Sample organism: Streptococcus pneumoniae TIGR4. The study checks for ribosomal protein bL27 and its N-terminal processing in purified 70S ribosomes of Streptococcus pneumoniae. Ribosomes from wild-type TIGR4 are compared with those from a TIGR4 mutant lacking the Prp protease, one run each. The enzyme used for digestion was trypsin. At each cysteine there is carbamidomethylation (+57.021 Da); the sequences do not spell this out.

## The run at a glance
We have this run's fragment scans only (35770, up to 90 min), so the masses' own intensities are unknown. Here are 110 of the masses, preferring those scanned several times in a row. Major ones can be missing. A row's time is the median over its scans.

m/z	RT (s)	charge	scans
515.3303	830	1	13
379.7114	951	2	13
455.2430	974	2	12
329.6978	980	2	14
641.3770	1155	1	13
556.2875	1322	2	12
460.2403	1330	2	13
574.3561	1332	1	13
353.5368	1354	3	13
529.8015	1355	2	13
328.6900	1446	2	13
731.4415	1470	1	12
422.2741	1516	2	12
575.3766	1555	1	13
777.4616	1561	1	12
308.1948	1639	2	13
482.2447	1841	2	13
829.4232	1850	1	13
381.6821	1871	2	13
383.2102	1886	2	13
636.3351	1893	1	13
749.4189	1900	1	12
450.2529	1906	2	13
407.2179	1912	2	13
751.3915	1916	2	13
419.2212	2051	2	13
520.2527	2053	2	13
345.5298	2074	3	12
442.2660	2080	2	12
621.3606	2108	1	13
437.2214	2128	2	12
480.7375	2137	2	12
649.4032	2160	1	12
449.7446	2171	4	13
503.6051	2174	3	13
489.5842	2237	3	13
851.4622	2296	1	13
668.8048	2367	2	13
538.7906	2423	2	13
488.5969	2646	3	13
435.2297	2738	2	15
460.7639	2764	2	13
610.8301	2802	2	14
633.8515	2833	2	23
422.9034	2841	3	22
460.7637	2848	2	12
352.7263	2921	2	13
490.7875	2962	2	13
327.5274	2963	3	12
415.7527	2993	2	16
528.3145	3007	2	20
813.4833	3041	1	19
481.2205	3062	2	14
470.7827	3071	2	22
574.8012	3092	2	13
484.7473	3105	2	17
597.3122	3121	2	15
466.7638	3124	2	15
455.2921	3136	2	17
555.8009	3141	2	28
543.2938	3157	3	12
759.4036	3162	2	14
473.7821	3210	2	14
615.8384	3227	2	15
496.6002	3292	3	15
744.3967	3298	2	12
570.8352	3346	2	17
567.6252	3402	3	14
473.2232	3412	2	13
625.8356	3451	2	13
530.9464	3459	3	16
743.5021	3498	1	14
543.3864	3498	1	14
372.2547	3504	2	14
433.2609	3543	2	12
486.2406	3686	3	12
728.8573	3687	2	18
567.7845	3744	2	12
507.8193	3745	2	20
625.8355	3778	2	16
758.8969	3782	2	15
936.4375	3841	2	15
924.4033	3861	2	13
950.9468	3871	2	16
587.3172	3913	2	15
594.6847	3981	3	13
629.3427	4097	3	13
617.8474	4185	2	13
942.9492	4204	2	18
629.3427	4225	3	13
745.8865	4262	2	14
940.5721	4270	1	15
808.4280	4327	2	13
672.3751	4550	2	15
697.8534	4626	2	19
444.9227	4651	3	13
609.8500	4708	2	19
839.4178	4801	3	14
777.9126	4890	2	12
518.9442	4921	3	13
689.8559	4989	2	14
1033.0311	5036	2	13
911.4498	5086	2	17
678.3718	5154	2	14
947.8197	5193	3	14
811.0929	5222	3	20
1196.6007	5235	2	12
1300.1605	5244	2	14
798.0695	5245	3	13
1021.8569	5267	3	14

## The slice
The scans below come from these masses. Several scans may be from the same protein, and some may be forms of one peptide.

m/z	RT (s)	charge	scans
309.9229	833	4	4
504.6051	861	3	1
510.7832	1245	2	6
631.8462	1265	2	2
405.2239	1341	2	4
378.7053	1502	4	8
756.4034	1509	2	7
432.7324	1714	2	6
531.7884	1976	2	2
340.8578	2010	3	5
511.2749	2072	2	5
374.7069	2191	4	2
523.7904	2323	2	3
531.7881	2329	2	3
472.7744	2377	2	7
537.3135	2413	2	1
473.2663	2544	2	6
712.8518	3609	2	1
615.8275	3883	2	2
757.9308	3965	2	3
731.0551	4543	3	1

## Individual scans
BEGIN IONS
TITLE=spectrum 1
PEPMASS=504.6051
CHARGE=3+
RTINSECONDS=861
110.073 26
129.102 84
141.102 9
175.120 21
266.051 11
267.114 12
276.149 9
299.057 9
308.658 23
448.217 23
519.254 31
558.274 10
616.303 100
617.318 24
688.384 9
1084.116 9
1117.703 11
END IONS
Interpretation: M(ox)KLHELKPAEGSR (0.90)
Protein: Large ribosomal subunit protein uL15 (rplO, Q97SU3)
Peak annotations:
616.303	y6
519.254	y5
110.073	imm(H)
617.318	b11-NH3++
308.658	y6++
448.217	y4
175.120	y1

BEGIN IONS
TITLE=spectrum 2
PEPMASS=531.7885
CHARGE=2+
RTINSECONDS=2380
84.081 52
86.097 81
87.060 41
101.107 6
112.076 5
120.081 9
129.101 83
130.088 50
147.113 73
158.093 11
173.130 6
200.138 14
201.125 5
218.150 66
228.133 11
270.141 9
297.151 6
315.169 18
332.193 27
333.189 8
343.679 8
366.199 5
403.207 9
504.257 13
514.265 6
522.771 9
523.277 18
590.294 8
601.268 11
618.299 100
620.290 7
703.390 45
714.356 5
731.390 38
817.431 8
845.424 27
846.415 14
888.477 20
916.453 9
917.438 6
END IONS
Interpretation: (ac)-RGFTNINAK (0.80); anything else (0.20)
Protein: Large ribosomal subunit protein uL15 (rplO, Q97SU3), if the peptide is right
Peak annotations:
618.299	b5
129.101	y1-H2O
86.097	imm(L/I)
147.113	y1
218.150	y2
84.081	imm(K-NH3)
130.088	y1-NH3
703.390	a6
731.390	b6
845.424	b7
332.193	y3
523.277	precursor-NH3++
315.169	y3-NH3
200.138	y2-H2O
504.257	b4
601.268	b5-NH3
228.133	int(NI)
403.207	b3
916.453	b8
120.081	imm(F)
817.431	a7
101.107	imm(K)
714.356	b6-NH3
201.125	y2-NH3
366.199	b6++

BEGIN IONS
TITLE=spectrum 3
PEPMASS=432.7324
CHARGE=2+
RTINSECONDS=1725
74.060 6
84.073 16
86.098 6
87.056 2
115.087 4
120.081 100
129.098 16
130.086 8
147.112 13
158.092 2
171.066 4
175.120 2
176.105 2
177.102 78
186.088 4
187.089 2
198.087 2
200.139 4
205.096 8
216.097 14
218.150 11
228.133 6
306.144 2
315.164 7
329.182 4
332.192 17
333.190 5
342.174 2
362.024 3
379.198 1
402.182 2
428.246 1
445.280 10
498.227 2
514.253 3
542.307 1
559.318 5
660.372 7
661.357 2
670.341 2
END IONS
Interpretation: GFTNINAK (0.99)
Protein: Large ribosomal subunit protein uL15 (rplO, Q97SU3)
Peak annotations:
120.081	imm(F)
177.102	a2
332.192	y3
216.097	int(TN)
147.112	y1
218.150	y2
445.280	y4
205.096	b2
130.086	y1-NH3
315.164	y3-NH3
660.372	y6
74.060	imm(T)
228.133	int(NI)
86.098	imm(L/I)
559.318	y5
200.139	y2-H2O
186.088	int(NA)
329.182	int(TNI)
198.087	int(TN-H2O)
158.092	int(NA-CO)
87.056	imm(N)
306.144	b3
342.174	int(NIN)
402.182	b4-H2O
187.089	b2-H2O
428.246	y4-NH3

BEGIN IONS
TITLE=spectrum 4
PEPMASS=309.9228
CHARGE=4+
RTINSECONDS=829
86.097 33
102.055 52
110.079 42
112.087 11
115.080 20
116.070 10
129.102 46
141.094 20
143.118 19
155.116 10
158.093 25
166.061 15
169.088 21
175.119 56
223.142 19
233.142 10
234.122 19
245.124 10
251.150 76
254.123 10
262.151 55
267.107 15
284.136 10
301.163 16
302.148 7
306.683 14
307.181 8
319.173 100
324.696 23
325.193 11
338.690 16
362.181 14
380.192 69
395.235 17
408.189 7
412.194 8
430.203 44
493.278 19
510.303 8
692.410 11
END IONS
Interpretation: LHELKPAEGSR (0.99)
Protein: Large ribosomal subunit protein uL15 (rplO, Q97SU3)
Peak annotations:
319.173	y3
251.150	b2
380.192	b3
175.119	y1
262.151	y2
102.055	imm(E)
430.203	y4-H2O
86.097	imm(L/I)
158.093	y1-NH3
493.278	b4
395.235	b7++
301.163	y3-H2O
267.107	int(HE)
362.181	b3-H2O
112.087	imm(R-NH3)
245.124	y2-NH3
233.142	b2-H2O
302.148	y3-NH3

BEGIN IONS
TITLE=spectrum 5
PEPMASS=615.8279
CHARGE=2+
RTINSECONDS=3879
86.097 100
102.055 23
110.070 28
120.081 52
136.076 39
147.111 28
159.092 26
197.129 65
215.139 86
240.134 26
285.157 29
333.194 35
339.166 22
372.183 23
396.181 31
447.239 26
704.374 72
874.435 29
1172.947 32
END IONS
Interpretation: ELNGISGINWK (0.90)
Protein: Transmembrane protein Vexp3 (vex3, A0A0H2UP51)
Peak annotations:
86.097	imm(L/I)
215.139	a2
704.374	y6
333.194	y2
396.181	b4-H2O
285.157	int(LNG)
147.111	y1
447.239	y3
159.092	imm(W)
102.055	a1
339.166	b3-H2O

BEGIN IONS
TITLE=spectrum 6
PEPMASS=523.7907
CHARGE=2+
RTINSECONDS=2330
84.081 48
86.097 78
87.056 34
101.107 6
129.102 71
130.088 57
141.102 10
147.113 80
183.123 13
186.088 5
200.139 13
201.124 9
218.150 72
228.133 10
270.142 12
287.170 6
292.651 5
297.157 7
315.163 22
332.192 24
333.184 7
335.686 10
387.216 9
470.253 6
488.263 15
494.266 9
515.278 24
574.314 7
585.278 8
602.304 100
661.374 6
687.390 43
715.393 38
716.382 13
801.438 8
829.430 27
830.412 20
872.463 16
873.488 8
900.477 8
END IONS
Compared with scan 3, this peptide measures about 182.12 Da heavier. Recurring here: scan 3's y1, y2 and y3. Moved by the same mass: that scan's b2 to 387.216 (b3 here), b3 to 488.263 (b4 here).
Interpretation: (+26)-RGFTNINAK (0.90)
Protein: Large ribosomal subunit protein uL15 (rplO, Q97SU3)
Peak annotations:
602.304	b5
147.113	y1
86.097	imm(L/I)
218.150	y2
129.102	y1-H2O
130.088	y1-NH3
84.081	imm(K-NH3)
687.390	a6
715.393	b6
87.056	imm(N)
829.430	b7
515.278	precursor-NH3++
332.192	y3
315.163	y3-NH3
488.263	b4
183.123	b1
200.139	y2-H2O
228.133	int(NI)
201.124	y2-NH3
387.216	b3
585.278	b5-NH3
900.477	b8
801.438	a7
470.253	b4-H2O
101.107	imm(K)
292.651	b5-H2O++
186.088	int(NA)

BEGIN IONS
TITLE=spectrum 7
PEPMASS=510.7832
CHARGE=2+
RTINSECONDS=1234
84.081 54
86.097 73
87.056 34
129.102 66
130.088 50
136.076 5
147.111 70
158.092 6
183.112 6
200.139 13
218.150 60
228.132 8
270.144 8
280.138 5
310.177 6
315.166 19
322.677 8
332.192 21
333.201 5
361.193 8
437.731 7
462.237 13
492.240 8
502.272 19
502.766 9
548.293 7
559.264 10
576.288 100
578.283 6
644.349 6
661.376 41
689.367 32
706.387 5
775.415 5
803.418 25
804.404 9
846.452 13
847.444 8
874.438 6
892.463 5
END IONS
Compared with scan 6, this peptide measures about 26.01 Da lighter. The peaks in common include scan 6's y1, y2 and y3. Moved by the same mass: that scan's b3 to 361.193, b5 to 576.288, b6 to 689.367, b7 to 803.418.
Interpretation: RGFTNINAK (0.99)
Protein: Large ribosomal subunit protein uL15 (rplO, Q97SU3)
Peak annotations:
576.288	b5
86.097	imm(L/I)
147.111	y1
129.102	y1-H2O
218.150	y2
84.081	imm(K-NH3)
130.088	y1-NH3
661.376	a6
87.056	imm(N)
689.367	b6
803.418	b7
332.192	y3
315.166	y3-NH3
502.272	precursor-NH3++
846.452	y8-H2O
200.139	y2-H2O
559.264	b5-NH3
361.193	b3
847.444	y8-NH3
228.132	int(NI)
548.293	a5
437.731	b8++
874.438	b8
775.415	a7
333.201	a3
280.138	b5-NH3++

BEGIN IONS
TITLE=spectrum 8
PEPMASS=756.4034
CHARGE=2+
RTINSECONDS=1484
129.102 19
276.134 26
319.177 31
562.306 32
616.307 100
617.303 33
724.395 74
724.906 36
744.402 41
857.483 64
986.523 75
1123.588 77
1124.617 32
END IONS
Interpretation: M(ox)KLHELKPAEGSR (0.99)
Protein: Large ribosomal subunit protein uL15 (rplO, Q97SU3)
Peak annotations:
616.307	y6
1123.588	y10
986.523	y9
857.483	y8
744.402	y7
562.306	y10++
319.177	y3
276.134	b2

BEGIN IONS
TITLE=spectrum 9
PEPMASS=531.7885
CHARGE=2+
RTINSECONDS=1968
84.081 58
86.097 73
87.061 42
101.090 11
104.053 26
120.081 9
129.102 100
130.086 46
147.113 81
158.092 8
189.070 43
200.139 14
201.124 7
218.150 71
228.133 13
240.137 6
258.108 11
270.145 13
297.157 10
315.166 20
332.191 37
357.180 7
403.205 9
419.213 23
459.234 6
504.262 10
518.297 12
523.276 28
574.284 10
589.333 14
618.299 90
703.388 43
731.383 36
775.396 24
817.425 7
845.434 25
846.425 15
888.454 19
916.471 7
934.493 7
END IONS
Relative to scan 7, this peptide measures about 42.01 Da heavier. The peaks in common include scan 7's y1, y2 and y3. Moved by the same mass: that scan's b3 to 403.205, b5 to 618.299, b6 to 731.383, b7 to 845.434.
Interpretation: (ac)-RGFTNINAK (0.85); anything else (0.15)
Protein: Large ribosomal subunit protein uL15 (rplO, Q97SU3)
Peak annotations:
129.102	y1-H2O
618.299	b5
147.113	y1
86.097	imm(L/I)
218.150	y2
84.081	imm(K-NH3)
130.086	y1-NH3
703.388	a6
332.191	y3
731.383	b6
523.276	precursor-NH3++
845.434	b7
315.166	y3-NH3
200.139	y2-H2O
228.133	int(NI)
504.262	b4
120.081	imm(F)
403.205	b3
916.471	b8
201.124	y2-NH3

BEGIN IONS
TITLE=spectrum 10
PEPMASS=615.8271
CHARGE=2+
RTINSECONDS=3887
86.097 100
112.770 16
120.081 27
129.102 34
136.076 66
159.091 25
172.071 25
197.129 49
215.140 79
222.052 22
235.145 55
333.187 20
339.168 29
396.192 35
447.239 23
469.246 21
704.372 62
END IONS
Same precursor as scan 5 and at about the same time. Recurring here: scan 5's y2, y3 and y6.
Interpretation: ELNGISGINWK (0.90)
Protein: Transmembrane protein Vexp3 (vex3, A0A0H2UP51)
Peak annotations:
86.097	imm(L/I)
215.140	a2
704.372	y6
396.192	b4-H2O
129.102	y1-H2O
339.168	b3-H2O
159.091	imm(W)
172.071	int(NG)
447.239	y3
333.187	y2

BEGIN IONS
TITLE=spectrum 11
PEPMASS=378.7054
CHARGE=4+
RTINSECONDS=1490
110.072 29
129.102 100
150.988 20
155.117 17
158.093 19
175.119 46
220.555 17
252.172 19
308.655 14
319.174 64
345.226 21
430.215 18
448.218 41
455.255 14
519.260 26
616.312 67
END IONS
The same neutral mass as scan 1, at another charge, but 10 min later. Shared peaks include scan 1's y1, y4, y5, y6 and y6++.
Interpretation: M(ox)KLHELKPAEGSR (0.90)
Protein: Large ribosomal subunit protein uL15 (rplO, Q97SU3)
Peak annotations:
616.312	y6
319.174	y3
175.119	y1
448.218	y4
110.072	imm(H)
519.260	y5
158.093	y1-NH3
430.215	y4-H2O
308.655	y6++

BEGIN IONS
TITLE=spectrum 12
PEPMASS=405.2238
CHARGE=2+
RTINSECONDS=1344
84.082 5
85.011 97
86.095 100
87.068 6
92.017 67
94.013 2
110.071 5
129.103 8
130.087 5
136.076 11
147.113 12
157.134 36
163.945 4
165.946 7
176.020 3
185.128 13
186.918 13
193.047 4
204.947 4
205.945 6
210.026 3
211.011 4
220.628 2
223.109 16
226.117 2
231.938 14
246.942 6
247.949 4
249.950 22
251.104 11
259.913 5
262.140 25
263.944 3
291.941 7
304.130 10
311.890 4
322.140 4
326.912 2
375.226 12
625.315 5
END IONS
Interpretation: AISYIDK (0.35); LASYLDK (0.10); anything else (0.55)
Peak annotations (best match):
86.095	imm(L/I)
157.134	a2
262.140	y2
185.128	b2
147.113	y1
375.226	y3
136.076	imm(Y)
129.103	y1-H2O
84.082	imm(K-NH3)
625.315	y5
130.087	y1-NH3

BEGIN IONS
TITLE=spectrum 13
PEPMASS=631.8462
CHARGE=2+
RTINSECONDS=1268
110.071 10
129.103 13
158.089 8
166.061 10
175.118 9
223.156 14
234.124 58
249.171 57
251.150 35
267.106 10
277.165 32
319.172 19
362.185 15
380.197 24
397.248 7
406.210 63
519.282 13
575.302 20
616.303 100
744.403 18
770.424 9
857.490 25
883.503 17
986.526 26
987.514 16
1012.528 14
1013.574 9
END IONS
Interpretation: (+26)-LHELKPAEGSR (0.35); anything else (0.65)
Protein: Large ribosomal subunit protein uL15 (rplO, Q97SU3), if the peptide is right
Peak annotations:
616.303	y6
406.210	b3
249.171	a2
277.165	b2
986.526	y9
857.490	y8
319.172	y3
744.403	y7
110.071	imm(H)
267.106	int(HE)
175.118	y1
158.089	y1-NH3

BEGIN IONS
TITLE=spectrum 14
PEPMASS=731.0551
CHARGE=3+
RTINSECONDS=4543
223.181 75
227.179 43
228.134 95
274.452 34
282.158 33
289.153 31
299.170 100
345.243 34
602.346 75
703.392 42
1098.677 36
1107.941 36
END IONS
Interpretation: INAIGDLTGYDLIETPETKK (0.60); anything else (0.40)
Protein: Transmembrane protein Vexp3 (vex3, A0A0H2UP51), if the peptide is right
Peak annotations:
299.170	b3
228.134	b2
602.346	y5
703.392	y6

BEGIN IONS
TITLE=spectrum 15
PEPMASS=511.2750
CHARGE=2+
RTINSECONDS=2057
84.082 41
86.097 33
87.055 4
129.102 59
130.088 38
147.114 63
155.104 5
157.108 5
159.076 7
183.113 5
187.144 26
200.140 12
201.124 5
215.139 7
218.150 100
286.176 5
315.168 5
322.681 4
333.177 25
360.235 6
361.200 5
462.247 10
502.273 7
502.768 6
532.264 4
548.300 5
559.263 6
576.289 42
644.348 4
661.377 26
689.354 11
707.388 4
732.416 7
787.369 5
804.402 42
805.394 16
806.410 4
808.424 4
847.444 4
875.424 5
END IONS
Against scan 7, this peptide measures about 0.98 Da heavier. Recurring here: that scan's b3, b5, y1 and y2. Moved by the same mass: scan 7's b7 to 804.402, y3 to 333.177.
Interpretation: RGFTNIN(deam)AK (0.99)
Protein: Large ribosomal subunit protein uL15 (rplO, Q97SU3)
Peak annotations:
218.150	y2
147.114	y1
129.102	y1-H2O
804.402	b7
576.289	b5
84.082	imm(K-NH3)
130.088	y1-NH3
86.097	imm(L/I)
333.177	y3
200.140	y2-H2O
462.247	b4
502.273	precursor-H2O++
559.263	b5-NH3
502.768	precursor-NH3++
361.200	b3
315.168	y3-H2O
787.369	b7-NH3
201.124	y2-NH3
808.424	y7
87.055	imm(N)

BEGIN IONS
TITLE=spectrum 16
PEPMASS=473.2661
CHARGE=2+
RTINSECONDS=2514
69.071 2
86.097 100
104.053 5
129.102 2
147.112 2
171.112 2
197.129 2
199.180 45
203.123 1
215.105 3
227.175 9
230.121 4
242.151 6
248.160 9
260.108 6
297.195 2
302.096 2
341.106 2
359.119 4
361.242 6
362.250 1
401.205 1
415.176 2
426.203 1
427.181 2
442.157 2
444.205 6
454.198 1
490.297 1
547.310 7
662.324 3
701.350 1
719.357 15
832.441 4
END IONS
Interpretation: ILGN(deam)GELTK (0.99)
Protein: Large ribosomal subunit protein uL15 (rplO, Q97SU3)
Peak annotations:
86.097	imm(L/I)
199.180	a2
719.357	y7
227.175	b2
248.160	y2
547.310	y5
361.242	y3
832.441	y8
359.119	int(GN(deam)GE)
302.096	int(N(deam)GE)
129.102	y1-H2O
147.112	y1
171.112	int(LG)
701.350	y7-H2O
401.205	int(GELT)

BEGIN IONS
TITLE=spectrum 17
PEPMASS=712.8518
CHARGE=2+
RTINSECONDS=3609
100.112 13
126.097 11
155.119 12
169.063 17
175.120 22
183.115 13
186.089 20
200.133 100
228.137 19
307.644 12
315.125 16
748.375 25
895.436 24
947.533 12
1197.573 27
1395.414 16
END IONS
Interpretation: NITNSFSMQINR (0.90)
Protein: Transmembrane protein Vexp3 (vex3, A0A0H2UP51)
Peak annotations:
1197.573	y10
748.375	y6
895.436	y7
175.120	y1
228.137	b2

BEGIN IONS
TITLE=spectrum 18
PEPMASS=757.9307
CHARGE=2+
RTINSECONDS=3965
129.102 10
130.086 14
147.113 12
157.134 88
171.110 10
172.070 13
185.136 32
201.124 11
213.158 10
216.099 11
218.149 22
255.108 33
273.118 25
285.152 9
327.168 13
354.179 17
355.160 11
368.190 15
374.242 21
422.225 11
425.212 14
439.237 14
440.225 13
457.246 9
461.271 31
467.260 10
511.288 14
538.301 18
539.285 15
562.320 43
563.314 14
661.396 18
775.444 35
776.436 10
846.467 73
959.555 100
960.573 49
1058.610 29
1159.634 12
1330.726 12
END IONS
Interpretation: AIGNTVLANVTSGVAK (0.99)
Protein: Transmembrane protein Vexp3 (vex3, A0A0H2UP51)
Peak annotations:
959.555	y10
157.134	a2
846.467	y9
562.320	y6
775.444	y8
255.108	int(GNT-H2O)
461.271	y5
1058.610	y11
273.118	int(GNT)
218.149	y2
374.242	y4
661.396	y7
538.301	b6-H2O
539.285	b6-NH3
439.237	b5-H2O
130.086	y1-NH3
172.070	int(GN)
1330.726	y14
147.113	y1
201.124	y2-NH3
216.099	int(NT)
129.102	y1-H2O
457.246	b5

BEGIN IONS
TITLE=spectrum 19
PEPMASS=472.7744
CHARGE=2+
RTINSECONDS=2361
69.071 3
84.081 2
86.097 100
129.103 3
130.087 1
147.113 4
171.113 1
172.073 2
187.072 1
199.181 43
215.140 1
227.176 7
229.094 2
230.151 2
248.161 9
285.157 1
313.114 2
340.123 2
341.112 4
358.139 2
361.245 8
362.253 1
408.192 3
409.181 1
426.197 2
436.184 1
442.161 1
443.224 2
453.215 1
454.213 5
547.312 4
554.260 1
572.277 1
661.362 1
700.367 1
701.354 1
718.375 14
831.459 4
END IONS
Relative to scan 16, the neutral mass is about 0.98 Da lighter. The peaks in common include scan 16's b2, y1, y2, y3 and y5. Shifted by that mass: that scan's y7 to 718.375, y8 to 831.459.
Interpretation: ILGNGELTK (0.99)
Protein: Large ribosomal subunit protein uL15 (rplO, Q97SU3)
Peak annotations:
86.097	imm(L/I)
199.181	a2
718.375	y7
248.161	y2
361.245	y3
227.176	b2
831.459	y8
547.312	y5
147.113	y1
129.103	y1-H2O
358.139	int(GNGE)
172.073	int(GN)
230.151	y2-H2O
84.081	imm(K-NH3)
229.094	int(GNG)
130.087	y1-NH3
215.140	int(LT)
171.113	int(LG)
187.072	int(GE)
701.354	y7-NH3
700.367	y7-H2O
285.157	int(LGN)

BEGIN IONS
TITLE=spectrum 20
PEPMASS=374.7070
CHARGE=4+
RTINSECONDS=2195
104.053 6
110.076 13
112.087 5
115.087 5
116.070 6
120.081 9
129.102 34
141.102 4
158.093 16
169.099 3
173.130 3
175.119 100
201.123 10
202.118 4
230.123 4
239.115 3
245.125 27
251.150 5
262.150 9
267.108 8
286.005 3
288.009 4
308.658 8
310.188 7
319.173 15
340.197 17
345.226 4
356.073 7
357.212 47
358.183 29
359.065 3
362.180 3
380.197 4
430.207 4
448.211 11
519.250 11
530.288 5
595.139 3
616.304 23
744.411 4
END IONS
Relative to scan 8, this peptide measures about 15.99 Da lighter. Shared peaks include scan 8's y3, y6 and y7.
Interpretation: MKLHELKPAEGSR (0.99)
Protein: Large ribosomal subunit protein uL15 (rplO, Q97SU3)
Peak annotations:
175.119	y1
245.125	y2-NH3
616.304	y6
158.093	y1-NH3
319.173	y3
448.211	y4
519.250	y5
262.150	y2
308.658	y6++
267.108	int(HE)
104.053	imm(M)
251.150	int(LH)
112.087	imm(R-NH3)
345.226	a3
430.207	y4-H2O
744.411	y7
141.102	int(PA-CO)
239.115	int(HE-CO)
169.099	int(PA)

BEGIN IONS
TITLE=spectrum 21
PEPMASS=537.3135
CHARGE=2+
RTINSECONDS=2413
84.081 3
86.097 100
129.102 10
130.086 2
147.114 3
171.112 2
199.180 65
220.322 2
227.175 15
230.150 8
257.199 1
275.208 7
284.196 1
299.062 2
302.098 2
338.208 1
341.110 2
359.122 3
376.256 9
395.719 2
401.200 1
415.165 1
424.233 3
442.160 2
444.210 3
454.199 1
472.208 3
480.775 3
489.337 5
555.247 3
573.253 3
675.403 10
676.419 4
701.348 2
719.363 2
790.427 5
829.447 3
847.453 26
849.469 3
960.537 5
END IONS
Against scan 16, the neutral mass is about 128.09 Da heavier. Shared peaks include that scan's b2 and y1. Shifted by that mass: that scan's y2 to 376.256 (y3 here), y3 to 489.337 (y4 here), y5 to 675.403 (y6 here), y7 to 847.453 (y8 here), y8 to 960.537 (y9 here).
Interpretation: ILGN(deam)GELTKK (0.99)
Protein: Large ribosomal subunit protein uL15 (rplO, Q97SU3)
Peak annotations:
86.097	imm(L/I)
199.180	a2
847.453	y8
227.175	b2
675.403	y6
129.102	y1-H2O
376.256	y3
230.150	int(TK)
275.208	y2
790.427	y7
960.537	y9
489.337	y4
147.114	y1
424.233	y8++
480.775	y9++
84.081	imm(K-NH3)
829.447	y8-H2O
359.122	int(GN(deam)GE)
395.719	y7++
171.112	int(LG)
130.086	y1-NH3
302.098	int(N(deam)GE)
257.199	y2-H2O
284.196	b3
401.200	int(GELT)
338.208	y6++

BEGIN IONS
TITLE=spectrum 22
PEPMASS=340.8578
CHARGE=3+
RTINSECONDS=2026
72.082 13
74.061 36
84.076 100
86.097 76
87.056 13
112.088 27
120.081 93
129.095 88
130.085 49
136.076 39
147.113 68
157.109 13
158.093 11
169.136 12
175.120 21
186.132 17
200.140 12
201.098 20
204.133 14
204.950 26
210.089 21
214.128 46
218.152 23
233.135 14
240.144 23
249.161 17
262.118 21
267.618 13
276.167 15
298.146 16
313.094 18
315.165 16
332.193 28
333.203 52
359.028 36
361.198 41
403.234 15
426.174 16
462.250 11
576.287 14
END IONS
Same neutral mass as scan 7, in a different charge state, but 13 min later. Shared peaks include that scan's b3, b5, y1, y2 and y3.
Interpretation: RGFTNINAK (0.99)
Protein: Large ribosomal subunit protein uL15 (rplO, Q97SU3)
Peak annotations:
120.081	imm(F)
86.097	imm(L/I)
147.113	y1
333.203	a3
130.085	y1-NH3
214.128	b2
361.198	b3
74.061	y1++
332.193	y3
112.088	imm(R-NH3)
218.152	y2
186.132	a2
315.165	y3-NH3
576.287	b5
87.056	imm(N)
200.140	y2-H2O
462.250	b4

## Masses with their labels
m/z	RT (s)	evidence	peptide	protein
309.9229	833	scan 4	LHELKPAEGSR	rplO
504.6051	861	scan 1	M(ox)KLHELKPAEGSR	rplO
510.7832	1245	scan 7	RGFTNINAK	rplO
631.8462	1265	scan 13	(+26)-LHELKPAEGSR (only a guess)	rplO, if the peptide is right
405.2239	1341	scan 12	AISYIDK (only a guess)	-
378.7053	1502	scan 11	M(ox)KLHELKPAEGSR	rplO
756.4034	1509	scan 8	M(ox)KLHELKPAEGSR	rplO
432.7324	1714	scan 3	GFTNINAK	rplO
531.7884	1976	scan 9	(ac)-RGFTNINAK	rplO
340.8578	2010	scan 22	RGFTNINAK	rplO
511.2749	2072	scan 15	RGFTNIN(deam)AK	rplO
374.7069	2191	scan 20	MKLHELKPAEGSR	rplO
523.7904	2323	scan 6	(+26)-RGFTNINAK	rplO
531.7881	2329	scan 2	(ac)-RGFTNINAK (uncertain)	rplO, if the peptide is right
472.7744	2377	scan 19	ILGNGELTK	rplO
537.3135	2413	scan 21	ILGN(deam)GELTKK	rplO
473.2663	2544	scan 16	ILGN(deam)GELTK	rplO
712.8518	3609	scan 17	NITNSFSMQINR	vex3
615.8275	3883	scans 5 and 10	ELNGISGINWK	vex3
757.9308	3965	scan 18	AIGNTVLANVTSGVAK	vex3
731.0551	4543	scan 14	INAIGDLTGYDLIETPETKK (uncertain)	vex3, if the peptide is right

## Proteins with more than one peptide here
- Scans 1, 3, 4, 6, 7, 8, 9, 11, 15, 16, 19, 20, 21 and 22: 6 peptides of Large ribosomal subunit protein uL15 (rplO, Q97SU3). These scans cover residues 1-13, 64-72 and 111-120 of its 146 residues. Scans 2 and 13 may belong here too.
- Scans 5, 10, 17 and 18: 3 peptides of Transmembrane protein Vexp3 (vex3, A0A0H2UP51). These scans cover residues 50-61, 266-276 and 373-388 of its 459 residues. Scan 14 may belong here too.